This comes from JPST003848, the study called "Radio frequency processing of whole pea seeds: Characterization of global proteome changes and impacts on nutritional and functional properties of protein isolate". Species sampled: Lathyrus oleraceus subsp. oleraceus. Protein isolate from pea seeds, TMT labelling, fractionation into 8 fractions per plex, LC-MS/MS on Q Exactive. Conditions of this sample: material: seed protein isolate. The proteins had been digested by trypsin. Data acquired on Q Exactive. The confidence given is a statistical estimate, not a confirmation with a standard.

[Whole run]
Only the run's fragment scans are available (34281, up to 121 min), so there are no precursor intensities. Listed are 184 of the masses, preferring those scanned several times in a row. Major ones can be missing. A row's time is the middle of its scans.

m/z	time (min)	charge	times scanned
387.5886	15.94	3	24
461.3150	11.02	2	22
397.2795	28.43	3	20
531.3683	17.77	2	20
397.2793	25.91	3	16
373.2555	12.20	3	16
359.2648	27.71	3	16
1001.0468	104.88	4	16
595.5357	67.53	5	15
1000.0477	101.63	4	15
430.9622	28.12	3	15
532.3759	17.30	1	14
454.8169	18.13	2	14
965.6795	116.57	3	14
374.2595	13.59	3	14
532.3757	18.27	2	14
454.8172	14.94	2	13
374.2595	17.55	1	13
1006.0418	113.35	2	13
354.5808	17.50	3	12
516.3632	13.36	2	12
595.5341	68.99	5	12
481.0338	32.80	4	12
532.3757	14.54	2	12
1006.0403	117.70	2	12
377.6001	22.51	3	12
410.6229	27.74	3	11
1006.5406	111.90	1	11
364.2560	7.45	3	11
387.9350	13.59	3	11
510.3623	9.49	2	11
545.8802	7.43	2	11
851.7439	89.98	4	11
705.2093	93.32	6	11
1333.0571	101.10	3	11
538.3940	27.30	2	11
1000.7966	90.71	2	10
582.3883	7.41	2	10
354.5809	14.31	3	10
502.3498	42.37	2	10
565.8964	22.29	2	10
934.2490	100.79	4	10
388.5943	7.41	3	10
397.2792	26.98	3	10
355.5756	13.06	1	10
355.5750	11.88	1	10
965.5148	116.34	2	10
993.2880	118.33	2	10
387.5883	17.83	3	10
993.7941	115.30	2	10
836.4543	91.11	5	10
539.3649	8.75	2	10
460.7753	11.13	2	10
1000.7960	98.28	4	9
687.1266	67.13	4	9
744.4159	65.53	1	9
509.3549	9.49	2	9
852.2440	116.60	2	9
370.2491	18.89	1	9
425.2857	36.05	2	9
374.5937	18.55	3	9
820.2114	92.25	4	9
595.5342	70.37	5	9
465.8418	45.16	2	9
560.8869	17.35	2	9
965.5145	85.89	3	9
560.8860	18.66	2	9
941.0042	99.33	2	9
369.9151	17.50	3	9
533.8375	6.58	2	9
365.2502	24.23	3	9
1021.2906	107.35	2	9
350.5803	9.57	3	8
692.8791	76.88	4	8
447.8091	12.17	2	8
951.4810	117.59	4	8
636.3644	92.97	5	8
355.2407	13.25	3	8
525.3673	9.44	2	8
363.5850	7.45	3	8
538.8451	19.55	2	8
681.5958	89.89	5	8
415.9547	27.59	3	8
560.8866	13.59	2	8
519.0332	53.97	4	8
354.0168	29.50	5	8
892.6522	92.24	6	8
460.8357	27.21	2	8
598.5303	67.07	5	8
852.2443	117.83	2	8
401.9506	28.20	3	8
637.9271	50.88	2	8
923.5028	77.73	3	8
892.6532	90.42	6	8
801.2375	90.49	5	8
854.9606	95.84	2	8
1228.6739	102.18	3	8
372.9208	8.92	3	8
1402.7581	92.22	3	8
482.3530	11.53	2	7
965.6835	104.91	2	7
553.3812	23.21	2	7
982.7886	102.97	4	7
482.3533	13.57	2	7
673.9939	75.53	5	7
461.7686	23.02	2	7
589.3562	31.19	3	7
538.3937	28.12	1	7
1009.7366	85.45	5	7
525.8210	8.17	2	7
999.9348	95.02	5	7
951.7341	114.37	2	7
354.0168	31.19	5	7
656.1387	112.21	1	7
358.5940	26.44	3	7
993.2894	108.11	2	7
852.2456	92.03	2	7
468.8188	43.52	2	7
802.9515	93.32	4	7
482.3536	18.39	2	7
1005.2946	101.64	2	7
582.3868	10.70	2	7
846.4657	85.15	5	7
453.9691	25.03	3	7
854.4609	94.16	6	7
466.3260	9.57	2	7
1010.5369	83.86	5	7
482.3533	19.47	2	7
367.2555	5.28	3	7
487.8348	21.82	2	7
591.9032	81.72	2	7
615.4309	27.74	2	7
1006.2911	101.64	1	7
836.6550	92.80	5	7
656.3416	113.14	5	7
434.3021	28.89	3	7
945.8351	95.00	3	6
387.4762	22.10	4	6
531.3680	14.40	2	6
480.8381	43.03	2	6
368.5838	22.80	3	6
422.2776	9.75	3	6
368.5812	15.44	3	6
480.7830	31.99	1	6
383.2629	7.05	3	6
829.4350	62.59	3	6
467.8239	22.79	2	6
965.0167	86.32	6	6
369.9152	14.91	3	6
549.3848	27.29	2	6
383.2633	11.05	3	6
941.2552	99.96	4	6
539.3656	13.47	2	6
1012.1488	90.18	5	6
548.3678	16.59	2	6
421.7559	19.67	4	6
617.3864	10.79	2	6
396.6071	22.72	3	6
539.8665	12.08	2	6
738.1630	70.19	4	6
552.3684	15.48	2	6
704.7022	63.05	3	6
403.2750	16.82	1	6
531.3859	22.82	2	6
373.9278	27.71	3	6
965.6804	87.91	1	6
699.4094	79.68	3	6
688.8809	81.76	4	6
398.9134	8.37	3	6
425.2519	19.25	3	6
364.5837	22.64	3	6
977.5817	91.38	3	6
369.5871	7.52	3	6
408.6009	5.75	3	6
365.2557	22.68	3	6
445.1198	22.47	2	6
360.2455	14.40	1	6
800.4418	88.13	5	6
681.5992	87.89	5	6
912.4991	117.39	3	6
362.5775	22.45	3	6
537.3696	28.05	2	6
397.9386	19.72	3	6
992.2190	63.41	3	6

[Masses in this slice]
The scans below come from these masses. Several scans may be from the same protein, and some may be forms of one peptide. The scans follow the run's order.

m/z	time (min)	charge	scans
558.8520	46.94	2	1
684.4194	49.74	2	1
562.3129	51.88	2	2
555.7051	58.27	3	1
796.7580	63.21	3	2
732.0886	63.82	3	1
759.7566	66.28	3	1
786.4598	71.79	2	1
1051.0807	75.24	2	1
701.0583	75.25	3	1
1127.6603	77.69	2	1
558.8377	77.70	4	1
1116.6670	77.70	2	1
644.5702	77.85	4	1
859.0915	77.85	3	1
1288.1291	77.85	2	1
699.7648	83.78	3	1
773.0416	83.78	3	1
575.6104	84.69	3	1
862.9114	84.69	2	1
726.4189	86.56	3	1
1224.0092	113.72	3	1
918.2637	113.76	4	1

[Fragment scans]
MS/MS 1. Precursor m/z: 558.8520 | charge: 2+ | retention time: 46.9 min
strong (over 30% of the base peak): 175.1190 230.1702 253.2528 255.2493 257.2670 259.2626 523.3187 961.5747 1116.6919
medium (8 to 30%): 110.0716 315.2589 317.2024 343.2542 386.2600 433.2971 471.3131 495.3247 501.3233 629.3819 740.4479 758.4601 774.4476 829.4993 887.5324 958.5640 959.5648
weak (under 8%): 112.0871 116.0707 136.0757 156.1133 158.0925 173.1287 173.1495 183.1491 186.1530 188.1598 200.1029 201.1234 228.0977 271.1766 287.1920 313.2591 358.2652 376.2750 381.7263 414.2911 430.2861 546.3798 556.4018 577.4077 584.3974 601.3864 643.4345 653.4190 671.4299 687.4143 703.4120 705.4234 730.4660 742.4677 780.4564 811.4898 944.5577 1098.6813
Peptide call: (+229.16)-IAGISSAIR
Confidence in the match: secure, 99%
Source protein: adenine phosphoribosyltransferase (KIW84_051367, A0A9D5ADT9)
Annotated peaks:
precursor	1116.6919
cleaved tag	230.1702
y1	175.1190
b3	471.3131
y8	774.4476
b6	758.4601
a1	315.2589
b7	829.4993
b6-H2O	740.4479
b1	343.2542
b4	584.3974
b7-H2O	811.4898
y1-NH3	158.0925
b5	671.4299
y2-NH3	271.1766
b2	414.2911
a5	643.4345
a6	730.4660
a4	556.4018
b5-H2O	653.4190
imm(R-NH3)	112.0871
y7	703.4120

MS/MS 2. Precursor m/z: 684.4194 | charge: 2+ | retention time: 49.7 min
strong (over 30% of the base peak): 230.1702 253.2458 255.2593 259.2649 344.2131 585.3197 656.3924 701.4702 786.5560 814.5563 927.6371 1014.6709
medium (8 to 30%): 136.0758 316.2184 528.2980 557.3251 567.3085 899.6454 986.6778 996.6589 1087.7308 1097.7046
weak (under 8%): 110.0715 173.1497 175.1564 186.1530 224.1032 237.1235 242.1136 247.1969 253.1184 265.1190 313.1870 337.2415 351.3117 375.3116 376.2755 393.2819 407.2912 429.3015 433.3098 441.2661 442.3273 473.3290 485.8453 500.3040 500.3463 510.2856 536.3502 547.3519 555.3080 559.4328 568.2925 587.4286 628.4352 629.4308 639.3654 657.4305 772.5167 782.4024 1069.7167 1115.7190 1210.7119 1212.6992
Peptide call: (+229.16)-K(+229.16)NILSTYA
Confidence in the match: secure, 98%
Source protein: protein disulfide-isomerase (KIW84_064444, A0A9D4WBQ9)
Annotated peaks:
a3	786.5560
cleaved tag	230.1702
b3	814.5563
b2	701.4702
b4	927.6371
b5	1014.6709
imm(Y)	136.0758
b5-H2O	996.6589
a4	899.6454
a5	986.6778
a6	1087.7308
b6-H2O	1097.7046
b1	587.4286
b6	1115.7190
y2	253.1184
a1	559.4328

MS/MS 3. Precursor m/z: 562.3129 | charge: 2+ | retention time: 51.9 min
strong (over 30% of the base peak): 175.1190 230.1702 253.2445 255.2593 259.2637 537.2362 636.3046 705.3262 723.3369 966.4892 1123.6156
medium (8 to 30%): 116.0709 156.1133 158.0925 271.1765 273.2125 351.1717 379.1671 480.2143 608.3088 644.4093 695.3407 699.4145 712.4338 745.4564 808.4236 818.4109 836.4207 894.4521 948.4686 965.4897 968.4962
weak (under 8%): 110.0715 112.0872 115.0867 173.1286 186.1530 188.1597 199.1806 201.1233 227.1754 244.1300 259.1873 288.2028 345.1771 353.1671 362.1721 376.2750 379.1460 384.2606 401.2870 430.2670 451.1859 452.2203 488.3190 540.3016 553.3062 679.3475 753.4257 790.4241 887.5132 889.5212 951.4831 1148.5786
Peptide call: [+229.1629]-C[+45.9877]TRSLLR
Confidence in the match: uncertain, 60%
Source protein: Regulatory-associated protein of TOR 1 (KIW84_034022, A0A9D4XYF4), if the peptide is right
Annotated peaks:
b4	723.3369
y1	175.1190
precursor	1123.6156
cleaved tag	230.1702
b3	636.3046
b4-H2O	705.3262
y5	644.4093
a3	608.3088
b5	836.4207
y2-NH3	271.1765
b5-H2O	818.4109
b1	379.1671
y6	745.4564
y1-NH3	158.0925
a1	351.1717
b2	480.2143
y2	288.2028
imm(R-NH3)	112.0872
y4	488.3190
y3-NH3	384.2606
y3	401.2870
a2	452.2203
b4++	362.1721
precursor-H2O++	553.3062
b4-H2O++	353.1671

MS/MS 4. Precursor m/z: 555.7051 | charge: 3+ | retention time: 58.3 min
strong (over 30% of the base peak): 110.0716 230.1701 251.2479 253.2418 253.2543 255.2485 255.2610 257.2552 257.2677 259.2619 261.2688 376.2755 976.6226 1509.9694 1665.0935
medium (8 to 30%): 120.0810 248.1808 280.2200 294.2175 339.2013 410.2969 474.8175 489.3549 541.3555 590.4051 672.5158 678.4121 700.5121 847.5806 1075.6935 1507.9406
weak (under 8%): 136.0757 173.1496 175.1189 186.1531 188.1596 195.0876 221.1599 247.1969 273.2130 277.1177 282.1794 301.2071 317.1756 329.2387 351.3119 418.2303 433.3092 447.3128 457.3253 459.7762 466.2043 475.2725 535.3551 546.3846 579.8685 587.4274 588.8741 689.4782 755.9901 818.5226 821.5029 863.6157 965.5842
Peptide call: (+229.16)-K(+229.16)IFEVTLK(+229.16)
Confidence in the match: secure, 99%
Source protein: W2 domain-containing protein (KIW84_033421, A0A9D4XVS8)
Annotated peaks:
cleaved tag	230.1701
b4	976.6226
y1	376.2755
precursor	1665.0935
a2	672.5158
b3	847.5806
y3	590.4051
imm(F)	120.0810
b1++	294.2175
y2	489.3549
b5	1075.6935
b2	700.5121
b6-H2O++	579.8685
b1	587.4274
y4	689.4782
y6	965.5842
b6++	588.8741
y5	818.5226

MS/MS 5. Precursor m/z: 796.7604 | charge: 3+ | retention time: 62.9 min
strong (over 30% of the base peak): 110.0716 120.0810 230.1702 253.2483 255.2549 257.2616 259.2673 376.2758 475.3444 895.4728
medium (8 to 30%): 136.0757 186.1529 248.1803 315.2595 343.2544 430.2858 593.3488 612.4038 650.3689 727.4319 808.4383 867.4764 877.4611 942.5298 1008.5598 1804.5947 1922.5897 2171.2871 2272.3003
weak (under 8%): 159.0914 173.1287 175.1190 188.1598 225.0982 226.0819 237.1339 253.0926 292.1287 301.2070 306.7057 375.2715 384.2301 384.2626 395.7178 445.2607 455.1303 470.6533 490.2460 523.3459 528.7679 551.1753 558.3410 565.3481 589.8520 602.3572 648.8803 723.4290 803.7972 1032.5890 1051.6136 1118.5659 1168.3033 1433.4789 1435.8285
Peptide call: (+229.16)-ISYGTGSISGFFSQDHVK(+229.16)
Confidence in the match: secure, 99%
Source protein: Aspartic proteinase (KIW84_030721, A0A9D4XQI1)
Annotated peaks:
cleaved tag	230.1702
y1	376.2758
imm(F)	120.0810
b7	895.4728
imm(H)	110.0716
y2	475.3444
y3	612.4038
b1	343.2544
b2	430.2858
b6	808.4383
b7-H2O	877.4611
a1	315.2595
b4	650.3689
imm(Y)	136.0757
y4	727.4319
b8	1008.5598
b3	593.3488
a7	867.4764
y6	942.5298
a3	565.3481
SGF internal	292.1287
y3++	306.7057

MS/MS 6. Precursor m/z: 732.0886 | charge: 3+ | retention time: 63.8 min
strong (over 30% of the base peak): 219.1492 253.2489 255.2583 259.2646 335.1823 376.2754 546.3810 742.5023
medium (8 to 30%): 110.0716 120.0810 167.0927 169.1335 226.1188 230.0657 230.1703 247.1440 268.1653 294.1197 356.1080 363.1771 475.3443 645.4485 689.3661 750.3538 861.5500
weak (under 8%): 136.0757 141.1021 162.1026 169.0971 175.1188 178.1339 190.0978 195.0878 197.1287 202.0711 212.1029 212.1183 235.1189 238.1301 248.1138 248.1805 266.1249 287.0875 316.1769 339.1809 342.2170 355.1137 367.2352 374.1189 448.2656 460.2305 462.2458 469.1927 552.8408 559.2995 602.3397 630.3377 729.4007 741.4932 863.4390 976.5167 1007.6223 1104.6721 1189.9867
Peptide call: no peptide assigned

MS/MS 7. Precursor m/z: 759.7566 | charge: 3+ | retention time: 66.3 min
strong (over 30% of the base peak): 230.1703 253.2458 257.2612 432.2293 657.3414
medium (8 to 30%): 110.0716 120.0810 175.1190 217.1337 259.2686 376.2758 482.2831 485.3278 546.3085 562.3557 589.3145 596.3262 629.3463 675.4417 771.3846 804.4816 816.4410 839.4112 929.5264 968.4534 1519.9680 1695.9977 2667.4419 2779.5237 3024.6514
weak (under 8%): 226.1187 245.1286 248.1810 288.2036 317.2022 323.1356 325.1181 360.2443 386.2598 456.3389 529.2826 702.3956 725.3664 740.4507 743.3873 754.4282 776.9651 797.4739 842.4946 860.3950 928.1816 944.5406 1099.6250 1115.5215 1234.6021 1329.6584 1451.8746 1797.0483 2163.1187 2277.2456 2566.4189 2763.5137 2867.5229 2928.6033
Peptide call: (+229.16)-GVVPASGFSFSAHEIWK(+229.16)
Confidence in the match: secure, 99%
Source protein: Protein ROOT HAIR DEFECTIVE 3 homolog (KIW84_045903, A0A9D5AXD6)
Annotated peaks:
cleaved tag	230.1703
imm(F)	120.0810
imm(H)	110.0716
y1	376.2758
y2	562.3557
y3	675.4417
b3	485.3278
y4	804.4816
b2	386.2598
precursor	2277.2456
b7	797.4739
b8	944.5406
b6	740.4507
Looks chimeric with: (+229.16)-SDPQNPFIFK(+229.16)SNK(+229.16)FQTLFENENGHIR, charge 5, m/z 759.81; its peaks: y1 175.1190, y2 288.2036, b2 432.2293, y4 482.2831, b3 529.2826, y5 596.3262, b4 657.3414, y6 725.3664, b5 771.3846, y7 839.4112, y8 968.4534, y9 1115.5215, y11 1329.6584, y16 2163.1187, y18 2667.4419, y21 3024.6514

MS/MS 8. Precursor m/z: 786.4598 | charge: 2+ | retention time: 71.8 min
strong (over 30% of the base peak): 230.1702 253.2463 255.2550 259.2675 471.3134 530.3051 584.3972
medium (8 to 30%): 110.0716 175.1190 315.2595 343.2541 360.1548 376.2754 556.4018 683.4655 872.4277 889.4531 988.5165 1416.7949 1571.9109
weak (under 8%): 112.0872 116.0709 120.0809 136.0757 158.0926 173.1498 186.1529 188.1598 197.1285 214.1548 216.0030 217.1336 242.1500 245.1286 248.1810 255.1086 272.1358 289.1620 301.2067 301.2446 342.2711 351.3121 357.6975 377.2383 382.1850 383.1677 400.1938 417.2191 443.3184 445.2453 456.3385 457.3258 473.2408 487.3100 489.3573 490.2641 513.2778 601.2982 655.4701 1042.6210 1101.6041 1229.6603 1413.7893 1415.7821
Peptide call: (+229.16)-IQLVPFDLQNR
Confidence in the match: secure, 99%
Source protein: glutathione transferase (KIW84_061882, A0A9D4W5S9)
Annotated peaks:
cleaved tag	230.1702
b2	471.3134
y4	530.3051
b3	584.3972
y7	889.4531
b1	343.2541
b4	683.4655
PFD internal	360.1548
a1	315.2595
y1	175.1190
precursor	1571.9109
a3	556.4018
y7-NH3	872.4277
y8	988.5165
a4	655.4701
y2-NH3	272.1358
PFDL internal	473.2408
y10	1229.6603
QL internal	242.1500
b7	1042.6210
imm(F)	120.0809
y1-NH3	158.0926
imm(R-NH3)	112.0872
y9	1101.6041
PF-CO internal	217.1336
a2	443.3184
VP internal	197.1285
PFDLQ internal	601.2982
y4-NH3	513.2778
y2	289.1620
y3-NH3	400.1938
y3	417.2191
PF internal	245.1286
QL-CO internal	214.1548

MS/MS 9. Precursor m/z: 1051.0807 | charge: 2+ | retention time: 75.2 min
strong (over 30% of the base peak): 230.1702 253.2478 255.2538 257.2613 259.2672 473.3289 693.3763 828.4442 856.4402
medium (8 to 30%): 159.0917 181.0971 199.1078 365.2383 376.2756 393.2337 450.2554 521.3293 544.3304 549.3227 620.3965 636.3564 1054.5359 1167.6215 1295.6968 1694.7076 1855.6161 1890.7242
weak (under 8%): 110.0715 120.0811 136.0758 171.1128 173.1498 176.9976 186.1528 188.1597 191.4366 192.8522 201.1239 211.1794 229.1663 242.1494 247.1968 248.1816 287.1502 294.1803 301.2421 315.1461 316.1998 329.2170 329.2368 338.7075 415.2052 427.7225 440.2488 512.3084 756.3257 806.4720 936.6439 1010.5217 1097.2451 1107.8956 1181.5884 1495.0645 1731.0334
Peptide call: (+229.16)-YGVSGYPTIQWFPK(+229.16)
Confidence in the match: secure, 99%
Source protein: protein disulfide-isomerase (KIW84_064444, A0A9D4WBQ9)
Annotated peaks:
y2	473.3289
cleaved tag	230.1702
b6	856.4402
a6	828.4442
b5	693.3763
b2	450.2554
b3	549.3227
b8	1054.5359
y1	376.2756
b4	636.3564
a3	521.3293
b1	393.2337
imm(W)	159.0917
a1	365.2383
y3	620.3965
b9	1167.6215
y4	806.4720
imm(Y)	136.0758
PTIQ internal	440.2488
imm(F)	120.0811

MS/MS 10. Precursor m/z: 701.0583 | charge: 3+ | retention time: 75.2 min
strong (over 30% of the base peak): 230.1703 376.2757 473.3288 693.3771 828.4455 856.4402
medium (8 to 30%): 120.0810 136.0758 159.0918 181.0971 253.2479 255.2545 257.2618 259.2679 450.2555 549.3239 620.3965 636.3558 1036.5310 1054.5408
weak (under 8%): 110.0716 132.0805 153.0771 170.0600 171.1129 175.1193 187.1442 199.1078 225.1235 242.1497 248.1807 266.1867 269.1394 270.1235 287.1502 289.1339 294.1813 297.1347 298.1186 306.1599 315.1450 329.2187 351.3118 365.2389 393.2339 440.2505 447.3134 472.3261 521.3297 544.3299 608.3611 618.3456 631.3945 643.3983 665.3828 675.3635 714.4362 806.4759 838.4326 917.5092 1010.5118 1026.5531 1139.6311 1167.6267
The same neutral mass as scan 9, at another charge and at about the same time. Shared peaks include scan 9's b5, b6, b8, b9, y1, y2, y3 and y4.
Peptide call: (+229.16)-YGVSGYPTIQWFPK(+229.16)
Confidence in the match: secure, 99%
Source protein: protein disulfide-isomerase (KIW84_064444, A0A9D4WBQ9)
Annotated peaks:
y2	473.3288
b6	856.4402
b5	693.3771
a6	828.4455
cleaved tag	230.1703
y1	376.2757
imm(W)	159.0918
imm(Y)	136.0758
y3	620.3965
b3	549.3239
b8-H2O	1036.5310
b4	636.3558
PT-H2O internal	181.0971
b8	1054.5408
b2	450.2555
imm(F)	120.0810
PT-CO internal	171.1129
PT internal	199.1078
a3	521.3297
b1	393.2339
y4	806.4759
b5-H2O	675.3635
y5-NH3	917.5092
b4-H2O	618.3456
a5	665.3828
QW-CO internal	287.1502
a9	1139.6311
b9	1167.6267
IQ internal	242.1497
a8	1026.5531
a1	365.2389
a4	608.3611
QW internal	315.1450
PTIQ internal	440.2505
b6-H2O	838.4326

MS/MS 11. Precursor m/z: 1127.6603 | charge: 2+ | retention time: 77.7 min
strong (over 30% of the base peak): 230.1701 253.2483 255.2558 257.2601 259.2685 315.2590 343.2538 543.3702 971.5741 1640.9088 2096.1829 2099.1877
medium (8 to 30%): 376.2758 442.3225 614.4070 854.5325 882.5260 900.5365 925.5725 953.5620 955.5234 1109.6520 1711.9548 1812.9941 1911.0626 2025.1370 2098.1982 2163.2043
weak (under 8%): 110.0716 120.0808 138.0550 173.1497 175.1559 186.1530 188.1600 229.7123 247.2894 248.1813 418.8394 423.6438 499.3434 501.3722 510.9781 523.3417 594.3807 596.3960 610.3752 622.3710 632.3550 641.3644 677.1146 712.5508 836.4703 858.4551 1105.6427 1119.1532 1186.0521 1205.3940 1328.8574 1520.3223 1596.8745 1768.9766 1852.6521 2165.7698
Peptide call: (+229.16)-IVTAPSSVVVLTPESFK(+229.16) plus a sodium ion in place of a proton (+21.982 Da), site not determined
Confidence in the match: probable, 90%
Source protein: protein disulfide-isomerase (KIW84_064444, A0A9D4WBQ9)
Annotated peaks:
cleaved tag	230.1701
b1	343.2538
y13	1640.9088
a1	315.2590
b3	543.3702
b2	442.3225
y14	1711.9548
y15	1812.9941
b4	614.4070
y1	376.2758
y5	858.4551
b4-H2O	596.3960
y3	610.3752
precursor-NH3++	1119.1532
y2	523.3417
imm(F)	120.0808

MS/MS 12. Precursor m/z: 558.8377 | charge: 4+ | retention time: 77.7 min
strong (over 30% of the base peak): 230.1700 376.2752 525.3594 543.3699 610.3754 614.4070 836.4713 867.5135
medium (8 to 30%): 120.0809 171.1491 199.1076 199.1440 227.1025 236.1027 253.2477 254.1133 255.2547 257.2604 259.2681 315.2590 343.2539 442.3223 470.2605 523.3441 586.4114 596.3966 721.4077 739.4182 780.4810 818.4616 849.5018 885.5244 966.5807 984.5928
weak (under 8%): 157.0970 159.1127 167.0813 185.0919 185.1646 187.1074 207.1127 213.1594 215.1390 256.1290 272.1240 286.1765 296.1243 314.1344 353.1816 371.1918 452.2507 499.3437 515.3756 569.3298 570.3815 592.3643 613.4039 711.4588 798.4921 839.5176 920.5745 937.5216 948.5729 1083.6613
Compared with scan 11, this peptide measures about 21.98 Da lighter. The peaks in common include that scan's b1, b2, b3, b4, y1, y2 and y3. Moved by the same mass: scan 11's y5 to 836.4713.
Peptide call: (+229.16)-IVTAPSSVVVLTPESFK(+229.16)
Confidence in the match: secure, 99%
Source protein: protein disulfide-isomerase (KIW84_064444, A0A9D4WBQ9)
Annotated peaks:
b4	614.4070
y3	610.3754
y1	376.2752
b3	543.3699
b7-H2O	867.5135
y5	836.4713
cleaved tag	230.1700
b3-H2O	525.3594
y2	523.3441
b1	343.2539
b2	442.3223
TP internal	199.1076
y4	739.4182
b8-H2O	966.5807
b7	885.5244
b4-H2O	596.3966
PE internal	227.1025
imm(F)	120.0809
y5-H2O	818.4616
a1	315.2590
b8	984.5928
b6-H2O	780.4810
VV internal	199.1440
y4-H2O	721.4077
PSS-H2O internal	254.1133
a4	586.4114
VV-CO internal	171.1491
PSSVV internal	470.2605
PSSV internal	371.1918
b9	1083.6613
LT internal	215.1390
b6	798.4921
PES internal	314.1344
PSSVVV internal	569.3298
PS-H2O internal	167.0813
SV internal	187.1074
VL-CO internal	185.1646
VL internal	213.1594
SVV internal	286.1765
PES-H2O internal	296.1243
y3-H2O	592.3643
APS internal	256.1290
PSS internal	272.1240
SV-CO internal	159.1127
PS internal	185.0919
b5	711.4588
PS-CO internal	157.0970
y6	937.5216
a3	515.3756

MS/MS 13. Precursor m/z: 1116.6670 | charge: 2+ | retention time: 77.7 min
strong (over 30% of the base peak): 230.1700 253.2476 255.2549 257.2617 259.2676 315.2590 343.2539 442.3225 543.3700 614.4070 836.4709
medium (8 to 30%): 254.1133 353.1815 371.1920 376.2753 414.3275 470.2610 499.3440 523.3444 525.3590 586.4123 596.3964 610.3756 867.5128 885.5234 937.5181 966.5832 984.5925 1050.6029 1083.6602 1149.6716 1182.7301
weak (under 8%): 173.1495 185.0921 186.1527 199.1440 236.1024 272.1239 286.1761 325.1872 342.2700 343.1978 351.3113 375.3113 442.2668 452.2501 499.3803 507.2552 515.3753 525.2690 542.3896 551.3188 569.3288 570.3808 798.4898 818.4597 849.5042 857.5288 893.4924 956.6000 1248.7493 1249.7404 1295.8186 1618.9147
The same neutral mass as scan 12, at another charge and at about the same time. The peaks in common include that scan's b7, b8, b9, y1, y2, y3, y5 and y6.
Peptide call: (+229.16)-IVTAPSSVVVLTPESFK(+229.16)
Confidence in the match: secure, 99%
Source protein: protein disulfide-isomerase (KIW84_064444, A0A9D4WBQ9)
Annotated peaks:
cleaved tag	230.1700
b1	343.2539
b3	543.3700
y5	836.4709
b2	442.3225
b4	614.4070
a1	315.2590
y3	610.3756
y1	376.2753
y6	937.5181
b4-H2O	596.3964
b3-H2O	525.3590
a4	586.4123
b9	1083.6602
PSSV internal	371.1920
b7	885.5234
PSSVV internal	470.2610
y2	523.3444
y7	1050.6029
b8	984.5925
b8-H2O	966.5832
PSS-H2O internal	254.1133
b7-H2O	867.5128
a2	414.3275
y8	1149.6716
b10	1182.7301
a3	515.3753
PSSVVV internal	569.3288
PSS internal	272.1239
a8	956.6000
b6	798.4898
a7	857.5288
PS internal	185.0921
y5-H2O	818.4597
SVV internal	286.1761
VV internal	199.1440
y9	1248.7493
y13	1618.9147
b11	1295.8186

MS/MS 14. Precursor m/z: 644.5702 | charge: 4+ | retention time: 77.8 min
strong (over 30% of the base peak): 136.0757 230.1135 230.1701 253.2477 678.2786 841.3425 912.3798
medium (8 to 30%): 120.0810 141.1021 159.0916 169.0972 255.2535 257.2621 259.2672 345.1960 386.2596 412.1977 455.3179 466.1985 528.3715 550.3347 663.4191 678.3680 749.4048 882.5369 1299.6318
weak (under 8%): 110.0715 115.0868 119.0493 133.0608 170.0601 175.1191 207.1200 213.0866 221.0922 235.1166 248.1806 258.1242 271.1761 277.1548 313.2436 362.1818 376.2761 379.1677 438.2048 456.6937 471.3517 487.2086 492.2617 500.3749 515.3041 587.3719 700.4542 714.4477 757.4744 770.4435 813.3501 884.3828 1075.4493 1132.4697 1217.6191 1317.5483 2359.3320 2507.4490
Peptide call: [+229.1629]-C[+45.9877]SPDYAYGAGGFPAWGIK[+229.1629]PN
Confidence in the match: probable, 90%
Source protein: peptidylprolyl isomerase (KIW84_015691, A0A9D5BRB5)
Annotated peaks:
b4	678.2786
imm(Y)	136.0757
cleaved tag	230.1701
b6	912.3798
b5	841.3425
y2	230.1135
imm(W)	159.0916
GIK[+229.1629] internal	528.3715
imm(F)	120.0810
b2	466.1985
PA internal	169.0972
PAWG internal	412.1977
PAWGIK[+229.1629] internal	882.5369
K[+229.1629]P internal	455.3179
PA-CO internal	141.1021
y11-NH3++	678.3680
a6	884.3828
y5	757.4744
WGIK[+229.1629] internal	714.4477
b7	1075.4493
y2-NH3	213.0866
y3	587.3719
YG internal	221.0922
b11	1317.5483
a5	813.3501
b1	379.1677
b8	1132.4697
a2	438.2048
y1	133.0608
IK[+229.1629] internal	471.3517
y4	700.4542
AW internal	258.1242

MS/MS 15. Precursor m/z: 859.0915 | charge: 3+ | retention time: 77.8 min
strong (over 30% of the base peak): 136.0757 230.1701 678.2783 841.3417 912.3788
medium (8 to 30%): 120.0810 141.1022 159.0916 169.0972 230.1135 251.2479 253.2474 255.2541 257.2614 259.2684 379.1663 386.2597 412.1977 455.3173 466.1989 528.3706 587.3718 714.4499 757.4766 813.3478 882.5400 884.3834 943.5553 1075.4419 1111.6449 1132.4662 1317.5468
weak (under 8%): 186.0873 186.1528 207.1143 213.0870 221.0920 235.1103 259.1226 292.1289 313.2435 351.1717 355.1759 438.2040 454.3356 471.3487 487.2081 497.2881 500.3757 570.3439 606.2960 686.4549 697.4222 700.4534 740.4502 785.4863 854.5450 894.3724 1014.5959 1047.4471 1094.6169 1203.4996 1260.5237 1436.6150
The same neutral mass as scan 14, in a different charge state and at about the same time. Recurring here: that scan's b6, b7, b8, b11, y2, y3, y4 and y5.
Peptide call: [+229.1629]-C[+45.9877]SPDYAYGAGGFPAWGIK[+229.1629]PN
Confidence in the match: probable, 90%
Source protein: peptidylprolyl isomerase (KIW84_015691, A0A9D5BRB5)
Annotated peaks:
b6	912.3788
b4	678.2783
imm(Y)	136.0757
cleaved tag	230.1701
b5	841.3417
imm(F)	120.0810
PAWGIK[+229.1629] internal	882.5400
y5	757.4766
b8	1132.4662
GIK[+229.1629] internal	528.3706
imm(W)	159.0916
y2	230.1135
b7	1075.4419
b2	466.1989
K[+229.1629]P internal	455.3173
PAWG internal	412.1977
WGIK[+229.1629] internal	714.4499
a6	884.3834
y8	1111.6449
y3	587.3718
PA internal	169.0972
b11	1317.5468
PA-CO internal	141.1022
a5	813.3478
y6	943.5553
b1	379.1663
y5-NH3	740.4502
b10	1260.5237
a7	1047.4471
a2	438.2040
YG internal	221.0920
y8-NH3	1094.6169
b9	1203.4996
b6-H2O	894.3724
y2-NH3	213.0870
y3-NH3	570.3439
IK[+229.1629] internal	471.3487
y7	1014.5959
a1	351.1717
y4	700.4534
AYG internal	292.1289
GAG internal	186.0873
PAW internal	355.1759

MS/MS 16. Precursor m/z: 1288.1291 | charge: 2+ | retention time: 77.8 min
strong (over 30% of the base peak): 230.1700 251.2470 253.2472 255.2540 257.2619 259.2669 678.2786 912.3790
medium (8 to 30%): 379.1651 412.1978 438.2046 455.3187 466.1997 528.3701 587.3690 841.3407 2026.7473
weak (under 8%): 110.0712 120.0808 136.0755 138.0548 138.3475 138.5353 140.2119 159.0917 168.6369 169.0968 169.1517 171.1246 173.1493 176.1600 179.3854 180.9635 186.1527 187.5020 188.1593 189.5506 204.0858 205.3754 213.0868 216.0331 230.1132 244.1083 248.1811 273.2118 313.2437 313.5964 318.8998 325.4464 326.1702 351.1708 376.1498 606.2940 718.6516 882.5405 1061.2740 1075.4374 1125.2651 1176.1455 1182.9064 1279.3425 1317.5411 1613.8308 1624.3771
Same neutral mass as scan 14, at another charge and at about the same time. Recurring here: scan 14's b2, b4, b5, b6, b7, b11, y2 and y3.
Peptide call: [+229.1629]-C[+45.9877]SPDYAYGAGGFPAWGIK[+229.1629]PN
Confidence in the match: probable, 90%
Source protein: peptidylprolyl isomerase (KIW84_015691, A0A9D5BRB5)
Annotated peaks:
cleaved tag	230.1700
b4	678.2786
b6	912.3790
b1	379.1651
b2	466.1997
b5	841.3407
a2	438.2046
PAWG internal	412.1978
GIK[+229.1629] internal	528.3701
y3	587.3690
b11	1317.5411
PAWGIK[+229.1629] internal	882.5405
a1	351.1708
b7	1075.4374
imm(W)	159.0917
imm(Y)	136.0755
PDY internal	376.1498
imm(F)	120.0808
y2	230.1132
y2-NH3	213.0868

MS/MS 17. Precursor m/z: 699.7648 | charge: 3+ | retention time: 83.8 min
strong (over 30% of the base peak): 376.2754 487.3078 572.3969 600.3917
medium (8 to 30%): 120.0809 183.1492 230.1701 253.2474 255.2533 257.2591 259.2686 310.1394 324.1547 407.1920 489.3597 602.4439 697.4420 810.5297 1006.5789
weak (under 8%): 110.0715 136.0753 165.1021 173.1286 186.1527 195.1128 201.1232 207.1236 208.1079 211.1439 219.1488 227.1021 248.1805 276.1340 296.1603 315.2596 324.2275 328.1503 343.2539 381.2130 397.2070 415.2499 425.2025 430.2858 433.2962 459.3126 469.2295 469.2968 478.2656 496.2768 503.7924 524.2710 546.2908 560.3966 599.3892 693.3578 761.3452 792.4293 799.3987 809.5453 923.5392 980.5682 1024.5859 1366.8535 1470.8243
Peptide call: (+229.16)-LSGLPPETVFQPLLK(+229.16)
Confidence in the match: secure, 99%
Source protein: W2 domain-containing protein (KIW84_033421, A0A9D4XVS8)
Annotated peaks:
b4	600.3917
b3	487.3078
y1	376.2754
a4	572.3969
y2	489.3597
cleaved tag	230.1701
imm(F)	120.0809
y3	602.4439
b5	697.4420
b8-H2O	1006.5789
PPE internal	324.1547
PET-H2O internal	310.1394
y5-NH3	810.5297
LP-CO internal	183.1492
PPET internal	425.2025
b8	1024.5859
b1	343.2539
b7	923.5392
b2	430.2858
LP internal	211.1439
FQ internal	276.1340
PP internal	195.1128
a1	315.2596
PET internal	328.1503
TV-CO internal	173.1286
PE internal	227.1021
TV internal	201.1232
b3-H2O	469.2968
a3	459.3126
PPETV internal	524.2710
PLL internal	324.2275

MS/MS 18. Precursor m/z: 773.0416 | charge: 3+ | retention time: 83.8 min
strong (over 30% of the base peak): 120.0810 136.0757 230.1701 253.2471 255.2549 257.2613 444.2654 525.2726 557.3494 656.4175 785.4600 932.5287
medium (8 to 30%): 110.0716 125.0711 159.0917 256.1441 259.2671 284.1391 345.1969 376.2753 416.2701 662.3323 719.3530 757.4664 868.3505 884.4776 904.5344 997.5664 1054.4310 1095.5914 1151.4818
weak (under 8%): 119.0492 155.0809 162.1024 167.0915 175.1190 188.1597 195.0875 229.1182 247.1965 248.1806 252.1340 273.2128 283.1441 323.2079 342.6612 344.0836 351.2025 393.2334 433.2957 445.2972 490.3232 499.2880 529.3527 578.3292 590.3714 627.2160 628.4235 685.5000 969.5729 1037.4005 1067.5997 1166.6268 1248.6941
Peptide call: [+229.1629]-DVLVEFYAPWC[+45.9877]GHC[+45.9877]K[+229.1629]
Confidence in the match: probable, 90%
Source protein: protein disulfide-isomerase (KIW84_064444, A0A9D4WBQ9)
Annotated peaks:
b5	785.4600
b3	557.3494
b4	656.4175
b6	932.5287
imm(F)	120.0810
imm(Y)	136.0757
y2	525.2726
b2	444.2654
cleaved tag	230.1701
y5	868.3505
y1	376.2753
b1	345.1969
y4	719.3530
imm(H)	110.0716
y3	662.3323
PW-CO internal	256.1441
PW internal	284.1391
y7	1151.4818
imm(W)	159.0917
y6	1054.4310
a2	416.2701
b7	1095.5914
a5	757.4664
a6	904.5344
a3	529.3527
b8	1166.6268
GH internal	195.0875
GH-CO internal	167.0915
a7	1067.5997
C[+45.9877]GH internal	344.0836
y6-NH3	1037.4005
a4	628.4235
PWC[+45.9877]GH internal	627.2160
VE internal	229.1182

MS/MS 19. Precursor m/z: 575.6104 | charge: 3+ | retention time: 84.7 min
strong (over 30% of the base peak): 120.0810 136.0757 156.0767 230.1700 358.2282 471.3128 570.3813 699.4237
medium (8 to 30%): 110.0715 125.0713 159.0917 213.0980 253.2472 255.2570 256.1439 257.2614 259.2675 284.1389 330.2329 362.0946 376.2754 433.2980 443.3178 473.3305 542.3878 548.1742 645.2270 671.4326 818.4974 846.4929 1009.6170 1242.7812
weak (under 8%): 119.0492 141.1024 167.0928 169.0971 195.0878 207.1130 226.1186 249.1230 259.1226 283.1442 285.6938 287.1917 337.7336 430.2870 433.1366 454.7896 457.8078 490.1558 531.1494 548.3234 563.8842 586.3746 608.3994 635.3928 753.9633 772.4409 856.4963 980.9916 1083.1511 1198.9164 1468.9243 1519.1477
Peptide call: [+229.1629]-GALVEFYAPWC[+45.9877]GH
Confidence in the match: probable, 90%
Source protein: protein disulfide-isomerase (KIW84_064444, A0A9D4WBQ9)
Annotated peaks:
b5	699.4237
b3	471.3128
imm(F)	120.0810
imm(Y)	136.0757
b4	570.3813
b2	358.2282
y1	156.0767
cleaved tag	230.1700
y5	645.2270
y3	362.0946
y2	213.0980
imm(H)	110.0715
a3	443.3178
PW-CO internal	256.1439
PW internal	284.1389
b6	846.4929
a5	671.4326
a6	818.4974
a2	330.2329
y4	548.1742
imm(W)	159.0917
a4	542.3878
b1	287.1917
PWC[+45.9877] internal	433.1366
AP internal	169.0971
y2-H2O	195.0878
AP-CO internal	141.1024
PWC[+45.9877]G internal	490.1558

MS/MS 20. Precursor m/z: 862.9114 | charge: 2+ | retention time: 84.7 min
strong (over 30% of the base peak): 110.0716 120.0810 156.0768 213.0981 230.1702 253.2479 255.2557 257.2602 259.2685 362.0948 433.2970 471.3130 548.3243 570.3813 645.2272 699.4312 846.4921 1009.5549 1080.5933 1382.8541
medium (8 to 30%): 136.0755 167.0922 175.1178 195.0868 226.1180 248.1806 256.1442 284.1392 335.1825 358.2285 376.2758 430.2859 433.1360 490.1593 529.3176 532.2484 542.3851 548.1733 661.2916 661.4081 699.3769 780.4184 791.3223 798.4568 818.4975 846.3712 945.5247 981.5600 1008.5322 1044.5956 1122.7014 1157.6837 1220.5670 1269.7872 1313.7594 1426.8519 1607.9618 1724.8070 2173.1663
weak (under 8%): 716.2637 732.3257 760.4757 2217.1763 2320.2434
Same neutral mass as scan 19, at another charge and at about the same time. The peaks in common include that scan's b3, b4, b6, y1, y2, y3, y4 and y5.
Peptide call: [+229.1629]-GALVEFYAPWC[+45.9877]GH
Confidence in the match: probable, 90%
Source protein: protein disulfide-isomerase (KIW84_064444, A0A9D4WBQ9)
Annotated peaks:
b6	846.4921
b8	1080.5933
b7	1009.5549
y1	156.0768
imm(F)	120.0810
imm(H)	110.0716
y5	645.2272
y3	362.0948
y2	213.0981
b3	471.3130
b4	570.3813
cleaved tag	230.1702
imm(Y)	136.0755
PW internal	284.1392
a7	981.5600
b2	358.2285
precursor	1724.8070
a6	818.4975
PW-CO internal	256.1442
y2-H2O	195.0868
y4	548.1733
PWC[+45.9877]G internal	490.1593
PWC[+45.9877] internal	433.1360
a4	542.3851
y6	716.2637

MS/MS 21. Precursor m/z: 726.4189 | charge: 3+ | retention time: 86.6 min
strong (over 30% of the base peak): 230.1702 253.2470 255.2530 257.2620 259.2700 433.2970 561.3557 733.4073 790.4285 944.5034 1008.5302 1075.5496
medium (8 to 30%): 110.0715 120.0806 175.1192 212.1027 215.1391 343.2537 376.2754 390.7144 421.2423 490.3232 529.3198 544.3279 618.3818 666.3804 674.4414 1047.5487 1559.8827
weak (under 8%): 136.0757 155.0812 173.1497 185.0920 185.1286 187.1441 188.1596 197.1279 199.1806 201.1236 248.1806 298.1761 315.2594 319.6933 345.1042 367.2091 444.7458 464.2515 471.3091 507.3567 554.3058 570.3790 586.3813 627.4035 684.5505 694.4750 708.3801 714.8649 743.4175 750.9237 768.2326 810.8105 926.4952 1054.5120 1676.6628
Peptide call: (+229.16)-LFQDGPGMITTLIQGK(+229.16)
Confidence in the match: secure, 99%
Source protein: Class IV aminotransferase (KIW84_065631, A0A9D4WF87)
Annotated peaks:
b7	944.5034
b5	790.4285
y2	433.2970
cleaved tag	230.1702
y3	561.3557
b4	733.4073
b8	1075.5496
y1	376.2754
imm(F)	120.0806
y4	674.4414
b1	343.2537
a8	1047.5487
b3	618.3818
b2	490.3232
IT internal	215.1391
GPG internal	212.1027
y3-NH3	544.3279
a1	315.2594
b7-H2O	926.4952
IT-CO internal	187.1441
GP internal	155.0812
IT-H2O internal	197.1279

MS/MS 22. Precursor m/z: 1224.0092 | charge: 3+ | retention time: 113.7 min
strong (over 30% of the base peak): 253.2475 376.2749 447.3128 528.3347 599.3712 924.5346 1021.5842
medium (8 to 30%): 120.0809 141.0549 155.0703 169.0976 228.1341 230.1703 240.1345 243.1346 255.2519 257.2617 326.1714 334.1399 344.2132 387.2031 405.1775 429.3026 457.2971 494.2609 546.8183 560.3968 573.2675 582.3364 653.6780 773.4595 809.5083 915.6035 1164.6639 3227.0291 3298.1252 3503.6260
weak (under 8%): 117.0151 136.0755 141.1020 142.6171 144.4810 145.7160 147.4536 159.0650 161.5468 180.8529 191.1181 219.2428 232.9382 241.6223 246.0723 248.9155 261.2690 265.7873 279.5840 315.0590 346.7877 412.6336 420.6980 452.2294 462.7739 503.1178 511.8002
Peptide call: (+229.16)-NIAAPLDPAAFADAVVQIYLDNAGDLELIAK(+229.16)
Confidence in the match: probable, 90%
Source protein: W2 domain-containing protein (KIW84_033421, A0A9D4XVS8)
Annotated peaks:
b7	924.5346
b4	599.3712
b8	1021.5842
y2	447.3128
y1	376.2749
b3	528.3347
cleaved tag	230.1703
AAP internal	240.1345
b2	457.2971
b6	809.5083
y6	915.6035
PLD internal	326.1714
PAAFAD internal	573.2675
y3	560.3968
FAD internal	334.1399
b1	344.2132
PLDPA internal	494.2609
VQ internal	228.1341
AFAD internal	405.1775
a2	429.3026
imm(F)	120.0809
AP internal	169.0976
LE internal	243.1346
PAAF internal	387.2031
imm(Y)	136.0755
AP-CO internal	141.1020

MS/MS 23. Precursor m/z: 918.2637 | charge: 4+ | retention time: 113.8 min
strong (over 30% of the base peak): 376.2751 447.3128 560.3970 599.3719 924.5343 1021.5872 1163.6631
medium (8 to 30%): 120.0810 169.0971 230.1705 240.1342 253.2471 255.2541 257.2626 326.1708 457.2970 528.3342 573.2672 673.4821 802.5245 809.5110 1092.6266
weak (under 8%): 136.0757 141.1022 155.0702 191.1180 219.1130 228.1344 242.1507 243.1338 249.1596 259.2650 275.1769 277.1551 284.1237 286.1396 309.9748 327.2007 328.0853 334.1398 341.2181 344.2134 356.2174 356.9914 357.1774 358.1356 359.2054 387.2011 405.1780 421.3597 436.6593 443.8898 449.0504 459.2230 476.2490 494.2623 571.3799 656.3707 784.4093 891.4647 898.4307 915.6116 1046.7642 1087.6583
Same neutral mass as scan 22, in a different charge state and at about the same time. Shared peaks include scan 22's b4, b6, b7, b8, y1, y2, y3 and y6.
Peptide call: (+229.16)-NIAAPLDPAAFADAVVQIYLDNAGDLELIAK(+229.16)
Confidence in the match: secure, 99%
Source protein: W2 domain-containing protein (KIW84_033421, A0A9D4XVS8)
Annotated peaks:
b7	924.5343
b4	599.3719
y2	447.3128
b8	1021.5872
b10	1163.6631
y3	560.3970
y1	376.2751
b3	528.3342
b9	1092.6266
PLD internal	326.1708
y4	673.4821
cleaved tag	230.1705
b2	457.2970
AAP internal	240.1342
PAAFAD internal	573.2672
b6	809.5110
imm(F)	120.0810
y5	802.5245
AP internal	169.0971
b1	344.2134
VQ internal	228.1344
imm(Y)	136.0757
LE internal	243.1338
PLDPA internal	494.2623
AFAD internal	405.1780
y8	1087.6583
FAD internal	334.1398
AP-CO internal	141.1022
IY-CO internal	249.1596
y6	915.6116
DAV internal	286.1396
AF internal	219.1130
DPA internal	284.1237
ADAV internal	357.1774
PAAF internal	387.2011
VVQ internal	327.2007
a4	571.3799
AF-CO internal	191.1180
LEL internal	356.2174
QI internal	242.1507
VQI internal	341.2181
DNAG internal	358.1356
IY internal	277.1551

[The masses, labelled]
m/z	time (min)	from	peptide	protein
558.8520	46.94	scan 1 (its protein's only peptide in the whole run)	(+229.16)-IAGISSAIR	adenine phosphoribosyltransferase (A0A9D5ADT9) (rests on one peptide)
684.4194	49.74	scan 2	(+229.16)-K(+229.16)NILSTYA	protein disulfide-isomerase (A0A9D4WBQ9)
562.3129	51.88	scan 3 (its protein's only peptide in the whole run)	[+229.1629]-C[+45.9877]TRSLLR (uncertain)	Regulatory-associated protein of TOR 1 (A0A9D4XYF4), if the peptide is right (rests on one peptide)
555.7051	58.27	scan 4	(+229.16)-K(+229.16)IFEVTLK(+229.16)	W2 domain-containing protein (A0A9D4XVS8)
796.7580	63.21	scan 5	(+229.16)-ISYGTGSISGFFSQDHVK(+229.16)	Aspartic proteinase (A0A9D4XQI1)
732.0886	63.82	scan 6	unassigned	-
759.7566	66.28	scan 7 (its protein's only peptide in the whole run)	(+229.16)-GVVPASGFSFSAHEIWK(+229.16)	Protein ROOT HAIR DEFECTIVE 3 homolog (A0A9D5AXD6) (rests on one peptide)
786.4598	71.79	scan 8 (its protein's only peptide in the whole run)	(+229.16)-IQLVPFDLQNR	glutathione transferase (A0A9D4W5S9) (rests on one peptide)
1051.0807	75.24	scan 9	(+229.16)-YGVSGYPTIQWFPK(+229.16)	protein disulfide-isomerase (A0A9D4WBQ9)
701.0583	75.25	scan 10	(+229.16)-YGVSGYPTIQWFPK(+229.16)	protein disulfide-isomerase (A0A9D4WBQ9)
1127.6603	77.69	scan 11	(+229.16)-IVTAPSSVVVLTPESFK(+229.16) and a sodium ion in place of a proton (+21.982 Da), position not fixed by the fragments	protein disulfide-isomerase (A0A9D4WBQ9)
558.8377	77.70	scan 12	(+229.16)-IVTAPSSVVVLTPESFK(+229.16)	protein disulfide-isomerase (A0A9D4WBQ9)
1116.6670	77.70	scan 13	(+229.16)-IVTAPSSVVVLTPESFK(+229.16)	protein disulfide-isomerase (A0A9D4WBQ9)
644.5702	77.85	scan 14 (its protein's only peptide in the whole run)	[+229.1629]-C[+45.9877]SPDYAYGAGGFPAWGIK[+229.1629]PN	peptidylprolyl isomerase (A0A9D5BRB5) (rests on one peptide)
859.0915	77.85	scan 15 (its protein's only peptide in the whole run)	[+229.1629]-C[+45.9877]SPDYAYGAGGFPAWGIK[+229.1629]PN	peptidylprolyl isomerase (A0A9D5BRB5) (rests on one peptide)
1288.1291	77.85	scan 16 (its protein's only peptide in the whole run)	[+229.1629]-C[+45.9877]SPDYAYGAGGFPAWGIK[+229.1629]PN	peptidylprolyl isomerase (A0A9D5BRB5) (rests on one peptide)
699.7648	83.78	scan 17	(+229.16)-LSGLPPETVFQPLLK(+229.16)	W2 domain-containing protein (A0A9D4XVS8)
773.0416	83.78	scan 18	[+229.1629]-DVLVEFYAPWC[+45.9877]GHC[+45.9877]K[+229.1629]	protein disulfide-isomerase (A0A9D4WBQ9)
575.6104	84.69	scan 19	[+229.1629]-GALVEFYAPWC[+45.9877]GH	protein disulfide-isomerase (A0A9D4WBQ9)
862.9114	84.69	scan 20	[+229.1629]-GALVEFYAPWC[+45.9877]GH	protein disulfide-isomerase (A0A9D4WBQ9)
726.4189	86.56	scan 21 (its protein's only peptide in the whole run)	(+229.16)-LFQDGPGMITTLIQGK(+229.16)	Class IV aminotransferase (A0A9D4WF87) (rests on one peptide)
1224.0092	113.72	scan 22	(+229.16)-NIAAPLDPAAFADAVVQIYLDNAGDLELIAK(+229.16)	W2 domain-containing protein (A0A9D4XVS8)
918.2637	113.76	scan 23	(+229.16)-NIAAPLDPAAFADAVVQIYLDNAGDLELIAK(+229.16)	W2 domain-containing protein (A0A9D4XVS8)

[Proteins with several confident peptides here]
- Scans 2, 9, 10, 11, 12, 13, 18, 19 and 20: 5 peptides of protein disulfide-isomerase (KIW84_064444, A0A9D4WBQ9). These scans cover residues 46-58, 96-109, 140-156, 165-179 and 355-362 of its 362 residues.
- Scans 4, 17, 22 and 23: 3 peptides of W2 domain-containing protein (KIW84_033421, A0A9D4XVS8). These scans cover residues 20-50, 158-172 and 247-254 of its 411 residues.